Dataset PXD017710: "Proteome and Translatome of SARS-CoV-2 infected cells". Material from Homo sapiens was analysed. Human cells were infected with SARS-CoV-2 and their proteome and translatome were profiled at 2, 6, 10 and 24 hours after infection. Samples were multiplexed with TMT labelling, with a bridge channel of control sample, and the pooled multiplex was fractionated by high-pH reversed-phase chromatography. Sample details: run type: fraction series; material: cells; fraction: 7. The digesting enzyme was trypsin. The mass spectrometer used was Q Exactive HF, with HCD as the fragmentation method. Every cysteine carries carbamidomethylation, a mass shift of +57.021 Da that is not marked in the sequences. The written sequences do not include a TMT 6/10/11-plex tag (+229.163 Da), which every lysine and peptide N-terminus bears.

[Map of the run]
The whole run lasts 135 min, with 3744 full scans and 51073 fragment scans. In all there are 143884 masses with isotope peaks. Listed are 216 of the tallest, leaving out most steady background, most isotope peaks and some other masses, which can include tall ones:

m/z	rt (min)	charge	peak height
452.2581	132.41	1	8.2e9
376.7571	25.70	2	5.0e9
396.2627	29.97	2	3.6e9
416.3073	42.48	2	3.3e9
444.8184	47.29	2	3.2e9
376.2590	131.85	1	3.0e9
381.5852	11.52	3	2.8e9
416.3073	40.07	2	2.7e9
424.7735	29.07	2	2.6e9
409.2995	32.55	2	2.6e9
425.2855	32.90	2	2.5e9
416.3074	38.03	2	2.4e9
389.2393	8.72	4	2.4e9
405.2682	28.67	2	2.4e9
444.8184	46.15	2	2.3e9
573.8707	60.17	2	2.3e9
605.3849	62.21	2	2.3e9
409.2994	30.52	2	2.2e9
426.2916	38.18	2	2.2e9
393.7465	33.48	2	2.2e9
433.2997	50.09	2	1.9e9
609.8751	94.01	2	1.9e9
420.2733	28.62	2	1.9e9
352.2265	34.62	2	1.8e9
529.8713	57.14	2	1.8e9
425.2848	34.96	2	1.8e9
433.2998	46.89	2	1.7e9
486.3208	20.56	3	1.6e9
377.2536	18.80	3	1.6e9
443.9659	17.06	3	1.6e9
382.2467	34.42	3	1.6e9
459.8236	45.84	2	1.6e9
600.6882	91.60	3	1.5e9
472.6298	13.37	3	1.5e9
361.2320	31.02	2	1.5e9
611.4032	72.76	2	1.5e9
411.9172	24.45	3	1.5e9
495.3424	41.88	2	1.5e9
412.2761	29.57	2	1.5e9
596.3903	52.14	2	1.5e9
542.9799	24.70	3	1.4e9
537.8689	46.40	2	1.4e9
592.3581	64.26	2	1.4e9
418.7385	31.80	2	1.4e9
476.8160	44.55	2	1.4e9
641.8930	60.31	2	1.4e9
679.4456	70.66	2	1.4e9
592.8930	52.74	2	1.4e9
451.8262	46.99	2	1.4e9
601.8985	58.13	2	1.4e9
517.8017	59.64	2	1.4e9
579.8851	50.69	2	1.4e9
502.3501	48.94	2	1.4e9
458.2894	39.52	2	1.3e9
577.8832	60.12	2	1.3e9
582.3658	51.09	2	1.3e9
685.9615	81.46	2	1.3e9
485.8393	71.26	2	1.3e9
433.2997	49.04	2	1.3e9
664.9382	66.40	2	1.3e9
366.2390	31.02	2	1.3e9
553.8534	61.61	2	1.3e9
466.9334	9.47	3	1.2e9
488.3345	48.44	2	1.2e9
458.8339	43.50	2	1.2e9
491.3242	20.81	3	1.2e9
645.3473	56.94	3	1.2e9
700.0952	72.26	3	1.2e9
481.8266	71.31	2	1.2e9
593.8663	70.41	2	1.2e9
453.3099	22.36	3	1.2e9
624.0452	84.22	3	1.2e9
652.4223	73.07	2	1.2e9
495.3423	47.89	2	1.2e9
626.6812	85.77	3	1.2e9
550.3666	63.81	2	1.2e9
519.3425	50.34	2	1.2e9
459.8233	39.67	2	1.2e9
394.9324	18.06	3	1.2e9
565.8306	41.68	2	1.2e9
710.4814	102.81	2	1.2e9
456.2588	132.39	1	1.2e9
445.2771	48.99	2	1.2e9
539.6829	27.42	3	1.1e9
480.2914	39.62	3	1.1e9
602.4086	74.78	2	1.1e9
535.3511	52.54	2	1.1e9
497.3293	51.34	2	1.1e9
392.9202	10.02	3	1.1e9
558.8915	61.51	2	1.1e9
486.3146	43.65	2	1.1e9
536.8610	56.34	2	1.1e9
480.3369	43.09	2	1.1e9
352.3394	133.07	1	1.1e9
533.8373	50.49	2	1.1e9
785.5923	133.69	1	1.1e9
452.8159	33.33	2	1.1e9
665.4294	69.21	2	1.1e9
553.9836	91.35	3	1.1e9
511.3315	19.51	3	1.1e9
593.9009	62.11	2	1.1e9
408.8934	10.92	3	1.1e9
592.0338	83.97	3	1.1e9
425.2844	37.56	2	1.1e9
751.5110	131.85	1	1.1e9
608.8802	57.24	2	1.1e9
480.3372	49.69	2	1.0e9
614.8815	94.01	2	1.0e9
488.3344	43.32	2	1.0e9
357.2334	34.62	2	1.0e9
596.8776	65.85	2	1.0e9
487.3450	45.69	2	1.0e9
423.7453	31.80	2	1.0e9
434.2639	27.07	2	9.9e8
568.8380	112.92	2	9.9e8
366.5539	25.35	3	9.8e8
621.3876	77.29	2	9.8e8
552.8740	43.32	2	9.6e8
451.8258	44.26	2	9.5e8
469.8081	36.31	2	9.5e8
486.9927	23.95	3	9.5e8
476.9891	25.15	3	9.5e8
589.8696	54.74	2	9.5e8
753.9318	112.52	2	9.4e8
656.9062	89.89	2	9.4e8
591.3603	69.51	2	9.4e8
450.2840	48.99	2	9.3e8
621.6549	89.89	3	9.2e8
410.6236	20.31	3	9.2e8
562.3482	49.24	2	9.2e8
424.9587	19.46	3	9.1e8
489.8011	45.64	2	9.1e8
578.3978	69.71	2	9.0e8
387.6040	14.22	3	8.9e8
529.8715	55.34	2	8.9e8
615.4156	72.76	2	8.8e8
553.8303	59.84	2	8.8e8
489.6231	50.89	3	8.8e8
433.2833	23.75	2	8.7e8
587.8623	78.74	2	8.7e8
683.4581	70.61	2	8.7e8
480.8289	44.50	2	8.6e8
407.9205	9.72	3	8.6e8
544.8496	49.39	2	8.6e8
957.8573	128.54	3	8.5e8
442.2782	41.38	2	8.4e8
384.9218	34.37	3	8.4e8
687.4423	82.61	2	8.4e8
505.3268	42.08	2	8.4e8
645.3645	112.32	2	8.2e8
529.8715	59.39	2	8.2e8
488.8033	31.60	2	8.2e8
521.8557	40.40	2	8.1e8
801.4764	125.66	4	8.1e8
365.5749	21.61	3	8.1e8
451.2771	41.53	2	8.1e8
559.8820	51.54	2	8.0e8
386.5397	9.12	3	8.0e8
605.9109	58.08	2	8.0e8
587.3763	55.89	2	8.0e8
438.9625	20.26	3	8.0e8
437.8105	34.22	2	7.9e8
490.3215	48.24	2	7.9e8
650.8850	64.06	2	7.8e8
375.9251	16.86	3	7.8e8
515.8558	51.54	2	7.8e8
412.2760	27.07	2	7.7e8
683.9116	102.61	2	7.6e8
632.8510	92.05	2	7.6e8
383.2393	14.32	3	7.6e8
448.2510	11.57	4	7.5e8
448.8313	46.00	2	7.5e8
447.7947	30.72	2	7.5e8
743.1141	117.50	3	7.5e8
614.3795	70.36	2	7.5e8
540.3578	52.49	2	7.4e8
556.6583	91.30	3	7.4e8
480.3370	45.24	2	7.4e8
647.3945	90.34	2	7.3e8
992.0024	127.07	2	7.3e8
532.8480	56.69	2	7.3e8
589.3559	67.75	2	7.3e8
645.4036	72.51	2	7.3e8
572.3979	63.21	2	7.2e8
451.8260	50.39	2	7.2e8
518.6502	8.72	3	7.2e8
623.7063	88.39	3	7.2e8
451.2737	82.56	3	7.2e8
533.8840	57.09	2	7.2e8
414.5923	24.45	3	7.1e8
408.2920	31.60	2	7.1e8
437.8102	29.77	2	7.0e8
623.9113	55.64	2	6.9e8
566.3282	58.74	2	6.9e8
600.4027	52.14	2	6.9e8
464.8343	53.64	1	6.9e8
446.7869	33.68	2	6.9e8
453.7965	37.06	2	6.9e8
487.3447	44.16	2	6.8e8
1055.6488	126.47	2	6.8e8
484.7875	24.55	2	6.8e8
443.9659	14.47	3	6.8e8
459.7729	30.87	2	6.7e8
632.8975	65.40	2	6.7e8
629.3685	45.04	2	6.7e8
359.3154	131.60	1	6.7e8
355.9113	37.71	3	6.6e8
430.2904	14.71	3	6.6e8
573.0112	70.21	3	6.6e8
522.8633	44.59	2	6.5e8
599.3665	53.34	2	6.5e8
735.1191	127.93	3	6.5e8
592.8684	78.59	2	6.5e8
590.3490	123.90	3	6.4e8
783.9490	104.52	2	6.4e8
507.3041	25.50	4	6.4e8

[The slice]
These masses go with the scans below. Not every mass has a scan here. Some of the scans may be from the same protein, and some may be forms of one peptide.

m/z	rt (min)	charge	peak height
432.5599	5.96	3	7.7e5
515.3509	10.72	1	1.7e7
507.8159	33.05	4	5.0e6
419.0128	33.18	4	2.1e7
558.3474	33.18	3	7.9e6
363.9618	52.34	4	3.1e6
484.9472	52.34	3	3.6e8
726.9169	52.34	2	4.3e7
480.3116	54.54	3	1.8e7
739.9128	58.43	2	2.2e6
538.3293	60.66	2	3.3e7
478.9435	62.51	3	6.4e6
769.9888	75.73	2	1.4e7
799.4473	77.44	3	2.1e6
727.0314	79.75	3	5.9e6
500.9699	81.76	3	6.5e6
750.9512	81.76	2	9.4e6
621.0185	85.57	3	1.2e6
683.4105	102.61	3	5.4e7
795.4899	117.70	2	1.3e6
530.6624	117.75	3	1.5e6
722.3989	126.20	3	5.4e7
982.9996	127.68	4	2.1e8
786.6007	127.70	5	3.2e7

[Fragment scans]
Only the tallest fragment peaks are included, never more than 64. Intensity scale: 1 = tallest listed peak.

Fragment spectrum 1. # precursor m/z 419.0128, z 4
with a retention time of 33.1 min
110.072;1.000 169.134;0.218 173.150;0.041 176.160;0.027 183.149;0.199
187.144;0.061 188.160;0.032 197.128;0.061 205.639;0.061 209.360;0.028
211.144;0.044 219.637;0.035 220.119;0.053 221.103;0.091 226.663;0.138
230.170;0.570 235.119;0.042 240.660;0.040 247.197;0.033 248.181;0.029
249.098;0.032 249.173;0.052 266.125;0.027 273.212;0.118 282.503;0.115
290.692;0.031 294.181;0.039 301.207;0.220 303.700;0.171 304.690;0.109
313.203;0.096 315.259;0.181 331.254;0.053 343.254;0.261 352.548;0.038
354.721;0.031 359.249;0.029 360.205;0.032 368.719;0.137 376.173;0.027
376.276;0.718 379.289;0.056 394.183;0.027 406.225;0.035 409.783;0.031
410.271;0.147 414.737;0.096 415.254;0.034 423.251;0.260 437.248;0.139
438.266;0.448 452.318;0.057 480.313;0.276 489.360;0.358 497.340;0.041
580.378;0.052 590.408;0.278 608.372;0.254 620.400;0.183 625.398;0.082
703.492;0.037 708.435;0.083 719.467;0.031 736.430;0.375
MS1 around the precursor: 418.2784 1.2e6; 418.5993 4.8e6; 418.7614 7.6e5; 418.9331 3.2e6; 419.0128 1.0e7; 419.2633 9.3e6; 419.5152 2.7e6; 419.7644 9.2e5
Proposed peptide: LHQQHPLTLK
P(correct): 0.99
Peaks accounted for: [(110.07, "imm H"), (376.28, "y1"), (230.17, "intact tag"), (736.43, "b4"), (489.36, "y2"), (590.41, "y3"), (480.31, "b2"), (343.25, "b1"), (608.37, "b3"), (183.15, "internal PL-CO"), (315.26, "a1"), (437.25, "b5 2+"), (368.72, "b4 2+"), (304.69, "b3 2+"), (313.20, "y6 3+"), (708.44, "a4"), (452.32, "a2"), (580.38, "a3"), (211.14, "internal PL"), (235.12, "internal HP"), (240.66, "b2 2+"), (703.49, "y4"), (360.21, "b4-NH3 2+"), (359.25, "y1-NH3"), (266.13, "internal HQ"), (394.18, "internal HQQ")]

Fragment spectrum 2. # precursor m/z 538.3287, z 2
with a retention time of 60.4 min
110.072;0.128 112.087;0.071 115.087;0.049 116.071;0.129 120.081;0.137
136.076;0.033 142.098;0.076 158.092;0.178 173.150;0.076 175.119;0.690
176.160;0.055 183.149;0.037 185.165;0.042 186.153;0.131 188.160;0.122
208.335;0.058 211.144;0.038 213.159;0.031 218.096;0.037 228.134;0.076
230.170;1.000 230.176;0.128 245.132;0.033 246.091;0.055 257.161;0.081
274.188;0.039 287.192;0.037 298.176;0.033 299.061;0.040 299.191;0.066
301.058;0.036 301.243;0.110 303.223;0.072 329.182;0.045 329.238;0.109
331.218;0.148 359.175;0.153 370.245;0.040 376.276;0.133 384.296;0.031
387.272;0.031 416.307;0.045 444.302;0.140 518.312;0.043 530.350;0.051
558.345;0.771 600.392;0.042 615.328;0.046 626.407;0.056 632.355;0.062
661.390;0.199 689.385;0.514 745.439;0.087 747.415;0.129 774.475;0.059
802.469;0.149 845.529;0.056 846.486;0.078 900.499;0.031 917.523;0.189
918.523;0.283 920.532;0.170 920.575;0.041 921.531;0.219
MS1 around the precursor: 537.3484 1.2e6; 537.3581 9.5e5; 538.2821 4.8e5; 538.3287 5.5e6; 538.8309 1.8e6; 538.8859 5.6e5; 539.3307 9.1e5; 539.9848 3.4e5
Proposed peptide: TINMLVR
P(correct): 0.99
Peaks accounted for: [(230.17, "intact tag"), (558.35, "b3"), (175.12, "y1"), (689.39, "b4"), (661.39, "a4"), (158.09, "y1-NH3"), (359.18, "internal INM"), (802.47, "b5"), (331.22, "b1"), (444.30, "b2"), (745.44, "y6"), (257.16, "y2-NH3"), (303.22, "a1"), (112.09, "imm R-NH3"), (632.36, "y5"), (774.48, "a5"), (530.35, "a3"), (615.33, "y5-NH3"), (416.31, "a2"), (518.31, "y4"), (370.25, "y3-NH3"), (274.19, "y2"), (387.27, "y3")]

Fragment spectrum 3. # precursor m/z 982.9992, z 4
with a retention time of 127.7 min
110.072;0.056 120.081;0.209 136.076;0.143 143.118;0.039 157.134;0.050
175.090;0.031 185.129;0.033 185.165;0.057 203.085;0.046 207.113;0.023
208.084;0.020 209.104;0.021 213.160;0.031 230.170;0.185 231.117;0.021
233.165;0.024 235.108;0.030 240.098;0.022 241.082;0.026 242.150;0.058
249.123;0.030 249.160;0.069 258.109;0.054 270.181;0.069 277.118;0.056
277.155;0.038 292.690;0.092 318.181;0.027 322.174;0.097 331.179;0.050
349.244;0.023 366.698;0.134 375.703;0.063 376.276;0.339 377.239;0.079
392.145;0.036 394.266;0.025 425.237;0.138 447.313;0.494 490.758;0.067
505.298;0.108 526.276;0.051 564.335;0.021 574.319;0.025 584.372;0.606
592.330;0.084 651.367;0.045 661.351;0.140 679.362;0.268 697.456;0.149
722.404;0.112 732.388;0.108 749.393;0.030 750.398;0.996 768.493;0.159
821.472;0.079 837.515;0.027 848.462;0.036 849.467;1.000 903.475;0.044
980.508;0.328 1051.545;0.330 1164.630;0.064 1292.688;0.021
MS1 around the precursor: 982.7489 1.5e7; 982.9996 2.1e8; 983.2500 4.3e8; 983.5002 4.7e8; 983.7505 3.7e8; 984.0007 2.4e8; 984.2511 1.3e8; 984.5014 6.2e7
Proposed peptide: WYVDGPASTAFQEHVSRIPDYLWMGLDGMK at M+1
P(correct): 0.60
Peaks accounted for: [(849.47, "y6"), (376.28, "y1"), (980.51, "y7"), (679.36, "y4"), (120.08, "imm F"), (230.17, "intact tag"), (136.08, "imm Y"), (661.35, "y4-H2O"), (425.24, "y6 2+"), (490.76, "y7 2+"), (110.07, "imm H"), (331.18, "y4-H2O 2+"), (564.34, "y3")]

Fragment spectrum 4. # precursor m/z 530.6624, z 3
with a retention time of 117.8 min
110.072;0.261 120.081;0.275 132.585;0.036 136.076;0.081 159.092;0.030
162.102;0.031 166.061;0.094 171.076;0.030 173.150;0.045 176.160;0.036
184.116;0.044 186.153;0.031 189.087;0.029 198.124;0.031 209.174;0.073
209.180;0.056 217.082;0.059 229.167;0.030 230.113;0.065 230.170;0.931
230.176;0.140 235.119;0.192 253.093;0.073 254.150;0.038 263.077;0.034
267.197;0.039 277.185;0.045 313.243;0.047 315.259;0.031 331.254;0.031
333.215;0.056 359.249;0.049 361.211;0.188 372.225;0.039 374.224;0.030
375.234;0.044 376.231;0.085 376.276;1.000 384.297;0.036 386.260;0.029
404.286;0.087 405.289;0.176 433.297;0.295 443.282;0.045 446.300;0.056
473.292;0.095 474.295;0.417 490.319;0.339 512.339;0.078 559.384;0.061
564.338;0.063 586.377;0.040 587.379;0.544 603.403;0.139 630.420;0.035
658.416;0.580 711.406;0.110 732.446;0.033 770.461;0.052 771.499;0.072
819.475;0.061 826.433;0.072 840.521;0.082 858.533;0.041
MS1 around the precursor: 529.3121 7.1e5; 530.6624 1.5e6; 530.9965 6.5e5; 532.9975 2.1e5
Proposed peptide: MLLAISELNK
P(correct): 0.99
Peaks accounted for: [(376.28, "y1"), (230.17, "intact tag"), (658.42, "b4"), (587.38, "b3"), (474.30, "b2"), (490.32, "y2"), (361.21, "b1"), (603.40, "y3"), (473.29, "y2-NH3"), (840.52, "b6-H2O"), (771.50, "b5"), (819.48, "y5"), (559.38, "a3"), (217.08, "internal SE"), (446.30, "a2"), (333.22, "a1"), (359.25, "y1-NH3"), (858.53, "b6"), (586.38, "y3-NH3"), (630.42, "a4"), (732.45, "y4"), (189.09, "internal SE-CO")]

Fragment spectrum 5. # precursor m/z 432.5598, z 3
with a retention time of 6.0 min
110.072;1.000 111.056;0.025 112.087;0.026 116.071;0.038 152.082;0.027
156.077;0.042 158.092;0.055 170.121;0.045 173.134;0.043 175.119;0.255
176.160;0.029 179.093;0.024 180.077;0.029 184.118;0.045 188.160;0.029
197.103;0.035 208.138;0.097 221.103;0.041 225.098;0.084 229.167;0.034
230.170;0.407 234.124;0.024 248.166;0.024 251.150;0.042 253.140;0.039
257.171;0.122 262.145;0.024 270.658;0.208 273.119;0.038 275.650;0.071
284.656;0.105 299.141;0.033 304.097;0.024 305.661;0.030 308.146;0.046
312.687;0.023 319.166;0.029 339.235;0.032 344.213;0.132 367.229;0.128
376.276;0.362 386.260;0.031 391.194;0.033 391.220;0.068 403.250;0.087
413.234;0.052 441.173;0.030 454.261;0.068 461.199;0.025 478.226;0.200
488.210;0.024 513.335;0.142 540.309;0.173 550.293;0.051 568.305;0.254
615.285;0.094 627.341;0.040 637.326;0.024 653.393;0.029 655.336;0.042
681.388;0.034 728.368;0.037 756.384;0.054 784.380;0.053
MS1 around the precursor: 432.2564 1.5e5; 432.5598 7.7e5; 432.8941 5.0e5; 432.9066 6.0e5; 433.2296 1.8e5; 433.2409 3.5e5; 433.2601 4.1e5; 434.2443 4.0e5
Proposed peptide: NSHLHSTDR
P(correct): 0.99
Peaks accounted for: [(110.07, "imm H"), (230.17, "intact tag"), (175.12, "y1"), (568.31, "b3"), (478.23, "y4"), (540.31, "a3"), (344.21, "b1"), (284.66, "b3 2+"), (615.29, "y5"), (403.25, "a2"), (225.10, "internal SH"), (275.65, "b3-H2O 2+"), (158.09, "y1-NH3"), (413.23, "b2-H2O"), (550.29, "b3-H2O"), (308.15, "y5 2+"), (251.15, "internal HL"), (273.12, "y2-NH3"), (728.37, "y6"), (197.10, "internal SH-CO"), (681.39, "b4"), (391.19, "y3"), (299.14, "y5-H2O 2+"), (441.17, "internal HSTD"), (653.39, "a4"), (112.09, "imm R-NH3"), (461.20, "y4-NH3")]

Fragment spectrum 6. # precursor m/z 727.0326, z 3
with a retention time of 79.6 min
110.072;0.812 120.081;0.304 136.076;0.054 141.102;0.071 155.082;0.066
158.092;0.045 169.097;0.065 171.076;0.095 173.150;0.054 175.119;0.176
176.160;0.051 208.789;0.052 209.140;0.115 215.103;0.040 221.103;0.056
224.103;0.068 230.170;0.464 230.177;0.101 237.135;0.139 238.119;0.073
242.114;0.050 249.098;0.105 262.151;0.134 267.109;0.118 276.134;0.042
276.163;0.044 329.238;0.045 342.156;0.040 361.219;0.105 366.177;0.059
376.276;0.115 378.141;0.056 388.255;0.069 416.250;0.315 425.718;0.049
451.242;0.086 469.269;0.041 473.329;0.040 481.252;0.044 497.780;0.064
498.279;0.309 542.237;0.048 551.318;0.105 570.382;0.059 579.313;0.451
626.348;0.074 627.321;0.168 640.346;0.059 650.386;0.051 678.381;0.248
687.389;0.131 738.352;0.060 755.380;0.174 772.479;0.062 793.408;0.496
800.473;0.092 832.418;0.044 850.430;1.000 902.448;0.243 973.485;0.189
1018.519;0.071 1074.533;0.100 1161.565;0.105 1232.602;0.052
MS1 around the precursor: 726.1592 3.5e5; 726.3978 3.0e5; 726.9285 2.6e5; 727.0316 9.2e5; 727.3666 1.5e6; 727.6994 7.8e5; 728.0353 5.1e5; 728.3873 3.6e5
Proposed peptide: WYVDGPASTAFQEHVSR
P(correct): 0.99
Peaks accounted for: [(850.43, "b5"), (110.07, "imm H"), (793.41, "b4"), (230.17, "intact tag"), (579.31, "b2"), (416.25, "b1"), (498.28, "y4"), (120.08, "imm F"), (678.38, "b3"), (902.45, "y7"), (973.49, "y8"), (175.12, "y1"), (755.38, "y6"), (627.32, "y5"), (237.14, "internal HV"), (262.15, "y2"), (267.11, "internal EH"), (209.14, "internal HV-CO"), (249.10, "internal EH-H2O"), (361.22, "y3"), (551.32, "a2"), (1161.57, "y10"), (1074.53, "y9"), (1018.52, "b7"), (141.10, "internal PA-CO"), (388.26, "a1"), (155.08, "internal GP"), (169.10, "internal PA"), (738.35, "y6-NH3"), (366.18, "internal EHV"), (136.08, "imm Y"), (1232.60, "y11"), (650.39, "a3"), (542.24, "internal FQEH"), (158.09, "y1-NH3"), (832.42, "b5-H2O"), (481.25, "y4-NH3"), (276.13, "internal FQ"), (215.10, "internal VD")]

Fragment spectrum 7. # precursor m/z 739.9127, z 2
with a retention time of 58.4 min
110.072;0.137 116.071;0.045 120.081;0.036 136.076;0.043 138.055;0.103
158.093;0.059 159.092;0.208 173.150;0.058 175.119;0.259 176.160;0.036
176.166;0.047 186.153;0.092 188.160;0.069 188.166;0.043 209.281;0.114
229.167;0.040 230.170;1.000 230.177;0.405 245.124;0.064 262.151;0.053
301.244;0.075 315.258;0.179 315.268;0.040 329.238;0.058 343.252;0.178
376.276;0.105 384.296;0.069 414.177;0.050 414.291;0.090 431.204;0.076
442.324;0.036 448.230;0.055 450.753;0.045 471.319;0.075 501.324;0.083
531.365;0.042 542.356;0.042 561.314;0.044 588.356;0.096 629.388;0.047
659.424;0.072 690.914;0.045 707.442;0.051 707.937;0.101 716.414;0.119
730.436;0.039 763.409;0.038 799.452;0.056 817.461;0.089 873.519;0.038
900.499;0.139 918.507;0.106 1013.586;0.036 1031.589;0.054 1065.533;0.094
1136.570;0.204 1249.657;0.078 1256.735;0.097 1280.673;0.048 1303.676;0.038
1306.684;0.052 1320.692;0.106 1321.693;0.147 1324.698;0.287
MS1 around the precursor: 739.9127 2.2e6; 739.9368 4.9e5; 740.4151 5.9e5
Proposed peptide: IASSQTTIWSR
P(correct): 0.99
Peaks accounted for: [(230.17, "intact tag"), (175.12, "y1"), (159.09, "imm W"), (1136.57, "y10"), (315.26, "a1"), (343.25, "b1"), (900.50, "b7-H2O"), (716.41, "b5"), (918.51, "b7"), (588.36, "b4"), (1065.53, "y9"), (414.29, "b2"), (817.46, "b6"), (501.32, "b3"), (431.20, "y3-NH3"), (245.12, "y2-NH3"), (158.09, "y1-NH3"), (799.45, "b6-H2O"), (448.23, "y3"), (1031.59, "b8"), (262.15, "y2"), (561.31, "y4"), (763.41, "y6"), (1013.59, "b8-H2O")]

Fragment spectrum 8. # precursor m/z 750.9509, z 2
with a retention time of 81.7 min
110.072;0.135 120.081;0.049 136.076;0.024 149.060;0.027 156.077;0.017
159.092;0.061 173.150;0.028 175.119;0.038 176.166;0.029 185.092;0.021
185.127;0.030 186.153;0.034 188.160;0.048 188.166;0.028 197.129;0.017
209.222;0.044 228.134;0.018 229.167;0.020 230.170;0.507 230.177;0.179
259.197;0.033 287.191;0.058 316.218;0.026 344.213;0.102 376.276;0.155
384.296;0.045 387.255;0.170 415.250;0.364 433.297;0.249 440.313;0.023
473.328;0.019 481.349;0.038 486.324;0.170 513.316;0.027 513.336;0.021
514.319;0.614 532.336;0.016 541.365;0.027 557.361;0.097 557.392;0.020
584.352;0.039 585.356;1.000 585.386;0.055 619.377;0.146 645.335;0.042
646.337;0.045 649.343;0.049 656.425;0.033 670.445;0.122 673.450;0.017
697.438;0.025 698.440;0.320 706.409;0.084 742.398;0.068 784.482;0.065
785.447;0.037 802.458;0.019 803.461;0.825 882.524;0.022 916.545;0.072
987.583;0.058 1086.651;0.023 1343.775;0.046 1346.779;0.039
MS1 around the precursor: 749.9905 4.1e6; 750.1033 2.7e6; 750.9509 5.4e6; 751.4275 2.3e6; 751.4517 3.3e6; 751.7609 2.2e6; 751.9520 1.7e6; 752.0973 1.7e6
Proposed peptide: GGAVAIPSWGK
P(correct): 0.99
Peaks accounted for: [(585.36, "b5"), (803.46, "y5"), (514.32, "b4"), (230.17, "intact tag"), (415.25, "b3"), (698.44, "b6"), (433.30, "y2"), (486.32, "a4"), (387.26, "a3"), (376.28, "y1"), (619.38, "y3"), (670.45, "a6"), (344.21, "b2"), (557.36, "a5"), (706.41, "y4"), (916.55, "y6"), (159.09, "imm W"), (987.58, "y7"), (287.19, "b1"), (785.45, "y5-H2O"), (259.20, "a1"), (185.13, "internal AI"), (316.22, "a2"), (1086.65, "y8"), (882.52, "b8"), (185.09, "internal PS"), (228.13, "internal GAV")]

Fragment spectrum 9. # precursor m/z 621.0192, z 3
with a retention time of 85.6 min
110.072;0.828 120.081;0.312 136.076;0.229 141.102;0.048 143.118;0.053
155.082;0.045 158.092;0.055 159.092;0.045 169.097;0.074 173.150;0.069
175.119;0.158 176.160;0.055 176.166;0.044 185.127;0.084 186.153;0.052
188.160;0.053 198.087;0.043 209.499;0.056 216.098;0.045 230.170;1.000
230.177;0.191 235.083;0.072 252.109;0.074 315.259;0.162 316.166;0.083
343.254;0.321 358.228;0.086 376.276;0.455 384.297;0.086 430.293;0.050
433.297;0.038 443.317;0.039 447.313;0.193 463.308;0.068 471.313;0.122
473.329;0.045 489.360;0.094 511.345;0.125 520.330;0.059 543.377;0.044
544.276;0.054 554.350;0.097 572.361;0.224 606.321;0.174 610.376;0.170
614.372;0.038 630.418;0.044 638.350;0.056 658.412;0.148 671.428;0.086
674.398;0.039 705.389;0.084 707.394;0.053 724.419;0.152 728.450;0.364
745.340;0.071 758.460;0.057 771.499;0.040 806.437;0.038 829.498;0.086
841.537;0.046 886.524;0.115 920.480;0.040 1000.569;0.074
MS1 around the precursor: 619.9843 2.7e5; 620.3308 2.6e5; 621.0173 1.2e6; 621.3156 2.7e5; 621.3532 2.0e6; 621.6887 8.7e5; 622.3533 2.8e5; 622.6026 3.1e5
Proposed peptide: LPAFLDNHNYAK
P(correct): 0.99
Peaks accounted for: [(230.17, "intact tag"), (110.07, "imm H"), (376.28, "y1"), (343.25, "b1"), (120.08, "imm F"), (136.08, "imm Y"), (447.31, "y2"), (610.38, "y3"), (315.26, "a1"), (724.42, "y4"), (658.41, "b4"), (511.35, "b3"), (886.52, "b6"), (316.17, "internal PAF"), (252.11, "internal NH"), (169.10, "internal PA"), (1000.57, "b7"), (544.28, "internal PAFLD"), (707.39, "y4-NH3"), (141.10, "internal PA-CO"), (630.42, "a4"), (771.50, "b5")]

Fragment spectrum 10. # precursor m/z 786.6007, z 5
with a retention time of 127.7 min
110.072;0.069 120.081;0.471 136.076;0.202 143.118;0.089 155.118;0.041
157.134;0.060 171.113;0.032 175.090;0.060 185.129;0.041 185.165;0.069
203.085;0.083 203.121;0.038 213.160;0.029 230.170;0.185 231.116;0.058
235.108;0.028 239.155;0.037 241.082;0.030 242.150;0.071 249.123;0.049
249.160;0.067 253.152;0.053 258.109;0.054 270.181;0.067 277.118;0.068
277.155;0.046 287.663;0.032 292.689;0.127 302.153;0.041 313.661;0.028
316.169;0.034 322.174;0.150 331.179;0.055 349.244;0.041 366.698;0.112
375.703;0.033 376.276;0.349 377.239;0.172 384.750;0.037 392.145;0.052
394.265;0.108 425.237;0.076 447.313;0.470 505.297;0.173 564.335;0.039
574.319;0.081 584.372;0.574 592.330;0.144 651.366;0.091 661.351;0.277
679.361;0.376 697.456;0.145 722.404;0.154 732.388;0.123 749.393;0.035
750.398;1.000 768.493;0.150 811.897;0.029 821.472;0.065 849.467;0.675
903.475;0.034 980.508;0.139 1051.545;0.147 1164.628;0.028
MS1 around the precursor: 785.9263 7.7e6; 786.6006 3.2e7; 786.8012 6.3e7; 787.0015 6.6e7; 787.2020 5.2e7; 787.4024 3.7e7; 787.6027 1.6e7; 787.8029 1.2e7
Proposed peptide: WYVDGPASTAFQEHVSRIPDYLWMGLDGMK at M+1
P(correct): 0.60
Peaks accounted for: [(849.47, "y6"), (120.08, "imm F"), (679.36, "y4"), (376.28, "y1"), (661.35, "y4-H2O"), (136.08, "imm Y"), (230.17, "intact tag"), (980.51, "y7"), (425.24, "y6 2+"), (110.07, "imm H"), (331.18, "y4-H2O 2+"), (302.15, "internal MGL"), (564.34, "y3")]

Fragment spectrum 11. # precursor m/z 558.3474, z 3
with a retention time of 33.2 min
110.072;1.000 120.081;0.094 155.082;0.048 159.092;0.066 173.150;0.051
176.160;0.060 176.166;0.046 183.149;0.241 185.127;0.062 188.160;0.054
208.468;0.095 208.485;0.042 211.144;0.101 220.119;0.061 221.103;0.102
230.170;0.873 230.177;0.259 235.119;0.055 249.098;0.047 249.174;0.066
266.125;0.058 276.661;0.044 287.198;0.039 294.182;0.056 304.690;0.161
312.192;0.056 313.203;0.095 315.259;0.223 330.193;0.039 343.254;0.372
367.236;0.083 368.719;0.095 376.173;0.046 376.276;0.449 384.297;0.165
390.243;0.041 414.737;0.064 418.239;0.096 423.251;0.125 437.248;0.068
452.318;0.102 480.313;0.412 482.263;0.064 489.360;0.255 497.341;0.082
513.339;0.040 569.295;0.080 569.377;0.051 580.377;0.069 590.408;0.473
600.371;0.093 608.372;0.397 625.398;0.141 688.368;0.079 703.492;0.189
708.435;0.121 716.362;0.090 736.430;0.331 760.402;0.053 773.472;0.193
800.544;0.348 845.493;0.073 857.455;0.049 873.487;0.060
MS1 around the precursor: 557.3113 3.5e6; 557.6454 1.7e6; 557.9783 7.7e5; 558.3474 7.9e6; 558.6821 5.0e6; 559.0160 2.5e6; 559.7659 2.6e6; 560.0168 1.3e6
The same neutral mass as scan 1, at another charge and at about the same time. Recurring here: scan 1's b3 2+, b4, b4 2+, b5 2+, y1, y2, y3 and y4.
Proposed peptide: LHQQHPLTLK
P(correct): 0.99
Peaks accounted for: [(110.07, "imm H"), (230.17, "intact tag"), (590.41, "y3"), (376.28, "y1"), (480.31, "b2"), (608.37, "b3"), (343.25, "b1"), (800.54, "y5"), (736.43, "b4"), (489.36, "y2"), (183.15, "internal PL-CO"), (315.26, "a1"), (703.49, "y4"), (304.69, "b3 2+"), (708.44, "a4"), (452.32, "a2"), (211.14, "internal PL"), (368.72, "b4 2+"), (845.49, "a5"), (580.38, "a3"), (437.25, "b5 2+"), (873.49, "b5"), (266.13, "internal HQ"), (312.19, "internal PLT"), (294.18, "internal PLT-H2O"), (235.12, "internal HP")]

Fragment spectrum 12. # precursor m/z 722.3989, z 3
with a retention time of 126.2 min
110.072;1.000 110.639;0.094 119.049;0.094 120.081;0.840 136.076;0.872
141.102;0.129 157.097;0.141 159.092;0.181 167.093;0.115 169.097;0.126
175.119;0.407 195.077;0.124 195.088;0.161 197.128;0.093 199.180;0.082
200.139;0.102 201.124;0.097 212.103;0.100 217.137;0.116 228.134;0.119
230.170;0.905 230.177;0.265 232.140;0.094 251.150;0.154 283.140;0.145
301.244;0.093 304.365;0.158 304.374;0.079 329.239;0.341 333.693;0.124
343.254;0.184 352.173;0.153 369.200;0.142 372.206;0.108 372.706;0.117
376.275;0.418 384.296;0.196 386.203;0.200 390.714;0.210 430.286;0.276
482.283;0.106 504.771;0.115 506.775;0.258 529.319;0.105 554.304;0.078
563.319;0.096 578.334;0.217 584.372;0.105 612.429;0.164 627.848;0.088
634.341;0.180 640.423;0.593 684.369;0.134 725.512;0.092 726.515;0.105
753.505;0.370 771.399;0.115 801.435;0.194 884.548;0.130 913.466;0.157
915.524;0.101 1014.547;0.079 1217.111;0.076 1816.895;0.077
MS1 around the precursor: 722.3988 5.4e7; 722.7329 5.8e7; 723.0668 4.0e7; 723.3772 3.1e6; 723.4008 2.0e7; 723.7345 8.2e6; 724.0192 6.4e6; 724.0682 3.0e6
Proposed peptide: VTPLLMYSDLGYVIHGR at M+2
P(correct): 0.90
Peaks accounted for: [(110.07, "imm H"), (230.17, "intact tag"), (136.08, "imm Y"), (640.42, "b4"), (175.12, "y1"), (753.51, "b5"), (329.24, "b1"), (430.29, "b2"), (801.44, "y7"), (612.43, "a4"), (352.17, "y3-NH3"), (369.20, "y3"), (884.55, "b6"), (482.28, "y4"), (726.52, "a5 iso1"), (232.14, "y2"), (301.24, "a1"), (725.51, "a5")]

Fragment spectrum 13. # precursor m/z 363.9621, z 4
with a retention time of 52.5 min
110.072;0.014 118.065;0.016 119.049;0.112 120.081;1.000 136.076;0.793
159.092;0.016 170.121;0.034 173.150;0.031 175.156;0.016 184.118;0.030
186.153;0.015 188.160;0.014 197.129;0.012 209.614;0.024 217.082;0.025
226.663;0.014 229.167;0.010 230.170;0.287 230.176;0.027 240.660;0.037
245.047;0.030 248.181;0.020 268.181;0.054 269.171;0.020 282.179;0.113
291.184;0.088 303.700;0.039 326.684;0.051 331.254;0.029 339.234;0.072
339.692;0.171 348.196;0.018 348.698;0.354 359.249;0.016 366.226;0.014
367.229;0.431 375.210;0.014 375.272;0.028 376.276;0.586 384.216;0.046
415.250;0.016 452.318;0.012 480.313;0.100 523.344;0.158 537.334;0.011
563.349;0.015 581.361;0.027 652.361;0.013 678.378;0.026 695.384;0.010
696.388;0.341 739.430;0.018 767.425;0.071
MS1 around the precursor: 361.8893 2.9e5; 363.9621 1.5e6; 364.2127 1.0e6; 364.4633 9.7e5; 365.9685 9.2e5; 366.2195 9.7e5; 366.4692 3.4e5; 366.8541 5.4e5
Proposed peptide: HLTDAYFK
P(correct): 0.99
Peaks accounted for: [(120.08, "imm F"), (136.08, "imm Y"), (376.28, "y1"), (367.23, "b1"), (348.70, "b4 2+"), (696.39, "b4"), (230.17, "intact tag"), (339.69, "b4-H2O 2+"), (523.34, "y2"), (282.18, "b3-H2O 2+"), (480.31, "b2"), (291.18, "b3 2+"), (339.23, "a1"), (767.43, "b5"), (384.22, "b5 2+"), (240.66, "b2 2+"), (184.12, "b1 2+"), (581.36, "b3"), (678.38, "b4-H2O"), (217.08, "internal TD"), (739.43, "y4-H2O"), (359.25, "y1-NH3"), (563.35, "b3-H2O"), (375.21, "b5-H2O 2+"), (110.07, "imm H"), (452.32, "a2")]

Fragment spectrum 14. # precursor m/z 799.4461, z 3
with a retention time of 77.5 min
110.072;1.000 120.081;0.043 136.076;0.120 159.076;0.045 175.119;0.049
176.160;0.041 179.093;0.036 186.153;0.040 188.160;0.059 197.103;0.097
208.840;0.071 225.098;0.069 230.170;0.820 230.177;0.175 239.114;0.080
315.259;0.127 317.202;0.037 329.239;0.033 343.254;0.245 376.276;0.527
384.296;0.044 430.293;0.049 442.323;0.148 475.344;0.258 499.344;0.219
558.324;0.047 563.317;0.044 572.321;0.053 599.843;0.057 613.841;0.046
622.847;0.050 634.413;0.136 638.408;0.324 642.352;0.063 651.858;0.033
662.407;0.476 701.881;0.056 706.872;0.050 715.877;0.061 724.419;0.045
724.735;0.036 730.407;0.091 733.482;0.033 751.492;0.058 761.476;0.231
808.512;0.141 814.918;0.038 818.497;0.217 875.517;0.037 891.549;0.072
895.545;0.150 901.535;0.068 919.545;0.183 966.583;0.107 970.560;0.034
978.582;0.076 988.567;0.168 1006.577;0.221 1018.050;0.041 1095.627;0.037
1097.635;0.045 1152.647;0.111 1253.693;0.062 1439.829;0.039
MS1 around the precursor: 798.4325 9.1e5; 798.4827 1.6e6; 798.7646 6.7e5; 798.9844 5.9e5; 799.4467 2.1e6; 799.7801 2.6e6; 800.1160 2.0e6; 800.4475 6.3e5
Proposed peptide: IVGYVGTSHTGEASGIYVK
P(correct): 0.99
Peaks accounted for: [(110.07, "imm H"), (230.17, "intact tag"), (376.28, "y1"), (662.41, "b4"), (638.41, "y3"), (475.34, "y2"), (343.25, "b1"), (761.48, "b5"), (1006.58, "b8"), (499.34, "b3"), (818.50, "b6"), (919.55, "b7"), (988.57, "b8-H2O"), (895.55, "y6"), (442.32, "b2"), (808.51, "y5"), (634.41, "a4"), (315.26, "a1"), (136.08, "imm Y"), (1152.65, "y9"), (966.58, "y7"), (197.10, "internal SH-CO"), (239.11, "internal HT"), (978.58, "a8"), (891.55, "a7"), (225.10, "internal SH"), (901.54, "b7-H2O"), (642.35, "b11-H2O 2+"), (1253.69, "y10"), (715.88, "b12 2+"), (751.49, "y4"), (572.32, "b9 2+"), (706.87, "b12-H2O 2+"), (622.85, "b10 2+"), (613.84, "b10-H2O 2+"), (159.08, "internal GT"), (563.32, "b9-H2O 2+"), (1095.63, "y8"), (733.48, "y4-H2O")]

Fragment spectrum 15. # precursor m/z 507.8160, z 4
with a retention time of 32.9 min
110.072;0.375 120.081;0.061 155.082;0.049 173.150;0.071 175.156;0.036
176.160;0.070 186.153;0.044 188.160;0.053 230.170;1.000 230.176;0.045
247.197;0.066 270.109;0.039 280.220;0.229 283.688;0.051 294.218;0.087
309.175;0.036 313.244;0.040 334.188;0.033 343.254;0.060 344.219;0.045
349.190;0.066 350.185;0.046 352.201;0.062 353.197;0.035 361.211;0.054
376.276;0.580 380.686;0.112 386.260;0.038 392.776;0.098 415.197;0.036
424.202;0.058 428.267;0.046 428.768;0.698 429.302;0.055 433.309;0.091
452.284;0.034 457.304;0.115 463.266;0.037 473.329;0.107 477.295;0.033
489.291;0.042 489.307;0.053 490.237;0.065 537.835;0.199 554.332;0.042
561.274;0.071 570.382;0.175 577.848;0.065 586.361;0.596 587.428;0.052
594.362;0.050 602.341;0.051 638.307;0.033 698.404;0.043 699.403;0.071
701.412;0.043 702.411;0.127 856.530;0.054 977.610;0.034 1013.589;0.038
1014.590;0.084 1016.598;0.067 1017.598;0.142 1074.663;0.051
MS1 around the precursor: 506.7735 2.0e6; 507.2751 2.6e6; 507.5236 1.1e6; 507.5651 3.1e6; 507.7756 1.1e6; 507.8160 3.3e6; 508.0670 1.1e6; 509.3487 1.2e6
Proposed peptide: KPGDPPGPPRPPK at M+1
P(correct): 0.99
Peaks accounted for: [(230.17, "intact tag"), (428.77, "b4 2+"), (586.36, "y9 2+"), (376.28, "y1"), (537.84, "y8 2+"), (570.38, "y3"), (473.33, "y2"), (294.22, "b1 2+"), (349.19, "internal PPGP"), (577.85, "y9-NH3 2+"), (856.53, "b4"), (489.31, "y7 2+"), (587.43, "b1"), (602.34, "internal PPGPPR"), (1074.66, "y8"), (155.08, "internal PG"), (554.33, "b7 2+"), (270.11, "internal PGD"), (452.28, "y6-NH3 2+"), (977.61, "y7"), (477.30, "b5 2+")]

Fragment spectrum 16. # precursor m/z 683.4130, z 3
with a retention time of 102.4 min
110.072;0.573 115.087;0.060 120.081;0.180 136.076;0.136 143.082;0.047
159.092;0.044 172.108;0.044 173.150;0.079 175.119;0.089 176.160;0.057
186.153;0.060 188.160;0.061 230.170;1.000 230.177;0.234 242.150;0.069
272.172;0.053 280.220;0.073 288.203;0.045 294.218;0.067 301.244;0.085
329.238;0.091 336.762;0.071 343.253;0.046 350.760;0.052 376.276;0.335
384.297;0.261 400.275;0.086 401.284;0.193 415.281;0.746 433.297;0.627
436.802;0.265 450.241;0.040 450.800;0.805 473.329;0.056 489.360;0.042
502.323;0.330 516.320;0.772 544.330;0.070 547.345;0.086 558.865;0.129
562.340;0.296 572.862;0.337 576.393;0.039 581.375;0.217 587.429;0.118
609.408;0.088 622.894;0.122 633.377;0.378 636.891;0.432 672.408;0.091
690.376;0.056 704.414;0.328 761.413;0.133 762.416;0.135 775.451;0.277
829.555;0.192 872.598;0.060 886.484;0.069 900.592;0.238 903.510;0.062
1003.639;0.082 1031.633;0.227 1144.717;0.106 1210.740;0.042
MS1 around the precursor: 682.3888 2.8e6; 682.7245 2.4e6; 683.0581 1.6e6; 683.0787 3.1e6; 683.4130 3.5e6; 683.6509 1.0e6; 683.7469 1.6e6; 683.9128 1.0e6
Proposed peptide: KLEAMLQAAAEGK at M+1
P(correct): 0.99
Peaks accounted for: [(230.17, "intact tag"), (450.80, "b4 2+"), (516.32, "b5 2+"), (415.28, "b3 2+"), (433.30, "y2"), (636.89, "b7 2+"), (633.38, "y4"), (572.86, "b6 2+"), (376.28, "y1"), (704.41, "y5"), (562.34, "y3"), (775.45, "y6"), (900.59, "b4"), (1031.63, "b5"), (829.56, "b3"), (587.43, "b1"), (1144.72, "b6"), (672.41, "b8 2+"), (1003.64, "a5"), (544.33, "y3-H2O"), (886.48, "y7-NH3"), (242.15, "internal LQ"), (294.22, "b1 2+"), (903.51, "y7"), (115.09, "internal AA-CO"), (872.60, "a4"), (350.76, "b2 2+"), (143.08, "internal AA")]

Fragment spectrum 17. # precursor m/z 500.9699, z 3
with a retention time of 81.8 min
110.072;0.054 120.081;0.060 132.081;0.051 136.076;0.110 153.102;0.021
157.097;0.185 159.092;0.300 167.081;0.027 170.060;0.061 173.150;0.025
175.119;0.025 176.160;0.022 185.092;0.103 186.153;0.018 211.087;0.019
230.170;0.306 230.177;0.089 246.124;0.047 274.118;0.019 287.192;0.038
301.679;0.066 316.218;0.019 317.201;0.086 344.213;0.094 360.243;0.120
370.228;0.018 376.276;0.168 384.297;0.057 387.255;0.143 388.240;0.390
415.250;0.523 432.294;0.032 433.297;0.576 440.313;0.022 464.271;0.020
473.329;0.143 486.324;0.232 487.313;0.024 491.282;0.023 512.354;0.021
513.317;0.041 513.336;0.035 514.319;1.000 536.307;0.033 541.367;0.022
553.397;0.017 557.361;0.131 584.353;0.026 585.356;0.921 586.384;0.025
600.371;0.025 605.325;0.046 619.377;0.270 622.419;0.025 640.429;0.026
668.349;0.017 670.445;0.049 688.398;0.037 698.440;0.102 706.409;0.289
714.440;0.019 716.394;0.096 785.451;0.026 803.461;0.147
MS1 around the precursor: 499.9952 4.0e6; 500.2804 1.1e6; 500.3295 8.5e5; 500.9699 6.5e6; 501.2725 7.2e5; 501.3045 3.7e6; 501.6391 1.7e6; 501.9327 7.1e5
The same neutral mass as scan 8, at another charge and at about the same time. Shared peaks include scan 8's b4, b5, b6, y1, y2, y3, y4 and y5.
Proposed peptide: GGAVAIPSWGK
P(correct): 0.99
Peaks accounted for: [(514.32, "b4"), (585.36, "b5"), (433.30, "y2"), (415.25, "b3"), (230.17, "intact tag"), (159.09, "imm W"), (706.41, "y4"), (619.38, "y3"), (486.32, "a4"), (157.10, "internal PS-CO"), (376.28, "y1"), (803.46, "y5"), (387.26, "a3"), (557.36, "a5"), (185.09, "internal PS"), (698.44, "b6"), (344.21, "b2"), (301.68, "y3-NH3 2+"), (670.45, "a6"), (246.12, "internal SW-CO"), (287.19, "b1"), (688.40, "y4-H2O"), (167.08, "internal PS-H2O"), (785.45, "y5-H2O"), (316.22, "a2"), (274.12, "internal SW")]

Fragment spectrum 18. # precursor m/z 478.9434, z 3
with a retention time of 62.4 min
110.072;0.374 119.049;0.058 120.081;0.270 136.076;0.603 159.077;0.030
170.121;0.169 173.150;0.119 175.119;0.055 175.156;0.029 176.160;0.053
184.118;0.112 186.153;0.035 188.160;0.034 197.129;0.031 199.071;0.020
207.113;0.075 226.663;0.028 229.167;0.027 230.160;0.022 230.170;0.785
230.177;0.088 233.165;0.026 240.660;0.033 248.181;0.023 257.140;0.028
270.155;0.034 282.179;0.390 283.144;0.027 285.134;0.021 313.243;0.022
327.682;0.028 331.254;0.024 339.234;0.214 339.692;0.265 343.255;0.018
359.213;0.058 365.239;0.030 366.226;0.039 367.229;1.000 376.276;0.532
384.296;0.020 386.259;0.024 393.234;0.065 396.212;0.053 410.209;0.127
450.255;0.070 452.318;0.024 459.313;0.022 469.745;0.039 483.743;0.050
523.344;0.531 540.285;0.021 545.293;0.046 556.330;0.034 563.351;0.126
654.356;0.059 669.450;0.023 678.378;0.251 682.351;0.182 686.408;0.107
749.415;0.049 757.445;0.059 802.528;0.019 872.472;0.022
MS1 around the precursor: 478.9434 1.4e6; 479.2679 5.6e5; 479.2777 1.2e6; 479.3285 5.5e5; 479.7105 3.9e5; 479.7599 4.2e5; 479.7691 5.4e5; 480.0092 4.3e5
Relative to scan 13, this peptide measures about 18.01 Da lighter. The peaks in common include scan 13's b1, b1 2+, b2 2+, y1 and y2. Shifted by that mass, divided by the ion's charge: scan 13's b3 to 563.35, b3 2+ to 282.18, b4 to 678.38, b4 2+ to 339.69, b5 to 749.42.
Proposed peptide: HLT[Dehydrated]DAYFK
P(correct): 0.90
Peaks accounted for: [(367.23, "b1"), (230.17, "intact tag"), (136.08, "imm Y"), (376.28, "y1"), (523.34, "y2"), (282.18, "b3 2+"), (110.07, "imm H"), (120.08, "imm F"), (339.69, "b4 2+"), (678.38, "b4"), (339.23, "a1"), (563.35, "b3"), (184.12, "b1 2+"), (686.41, "y3"), (757.45, "y4"), (749.42, "b5"), (469.75, "y6-NH3 2+"), (240.66, "b2 2+"), (197.13, "internal LT[Dehydrated]"), (452.32, "a2"), (872.47, "y5"), (199.07, "internal T[Dehydrated]D")]

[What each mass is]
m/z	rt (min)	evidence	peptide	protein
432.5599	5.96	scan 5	NSHLHSTDR	BICC1
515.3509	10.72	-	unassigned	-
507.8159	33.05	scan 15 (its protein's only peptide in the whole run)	KPGDPPGPPRPPK at M+1	SCAF1 (rests on one peptide)
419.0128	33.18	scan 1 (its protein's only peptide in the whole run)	LHQQHPLTLK	PRKCZ (rests on one peptide)
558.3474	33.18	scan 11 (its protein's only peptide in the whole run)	LHQQHPLTLK	PRKCZ (rests on one peptide)
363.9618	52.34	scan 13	HLTDAYFK	RPL6
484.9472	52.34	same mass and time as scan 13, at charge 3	HLTDAYFK	RPL6
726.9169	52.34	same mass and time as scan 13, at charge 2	HLTDAYFK	RPL6
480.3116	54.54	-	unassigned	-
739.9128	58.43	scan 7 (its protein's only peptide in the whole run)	IASSQTTIWSR	FAM83D (rests on one peptide)
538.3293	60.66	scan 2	TINMLVR	LSS
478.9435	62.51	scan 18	HLT[Dehydrated]DAYFK	RPL6
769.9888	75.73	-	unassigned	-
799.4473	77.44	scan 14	IVGYVGTSHTGEASGIYVK	PATJ
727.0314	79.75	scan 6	WYVDGPASTAFQEHVSR	LSS
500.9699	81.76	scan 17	GGAVAIPSWGK	LSS
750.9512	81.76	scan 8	GGAVAIPSWGK	LSS
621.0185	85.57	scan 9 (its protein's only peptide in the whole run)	LPAFLDNHNYAK	BAP1 (rests on one peptide)
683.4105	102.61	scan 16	KLEAMLQAAAEGK at M+1	BICC1
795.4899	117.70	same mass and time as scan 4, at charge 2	MLLAISELNK	BICC1
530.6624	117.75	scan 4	MLLAISELNK	BICC1
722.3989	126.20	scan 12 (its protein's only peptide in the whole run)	VTPLLMYSDLGYVIHGR at M+2	ENPP7 (rests on one peptide)
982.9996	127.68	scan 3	WYVDGPASTAFQEHVSRIPDYLWMGLDGMK at M+1 (uncertain)	LSS, if the peptide is right
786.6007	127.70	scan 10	WYVDGPASTAFQEHVSRIPDYLWMGLDGMK at M+1 (uncertain)	LSS, if the peptide is right

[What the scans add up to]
- Scans 2, 6, 8 and 17: 3 peptides of Lanosterol synthase (LSS, P48449). These scans cover residues 184-194 and 341-364 of its 732 residues. Scans 3 and 10 may belong here too.
- Scans 4, 5 and 16: 3 peptides of Protein bicaudal C homolog 1 (BICC1, Q9H694). These scans cover residues 57-69, 668-676 and 926-935 of its 974 residues.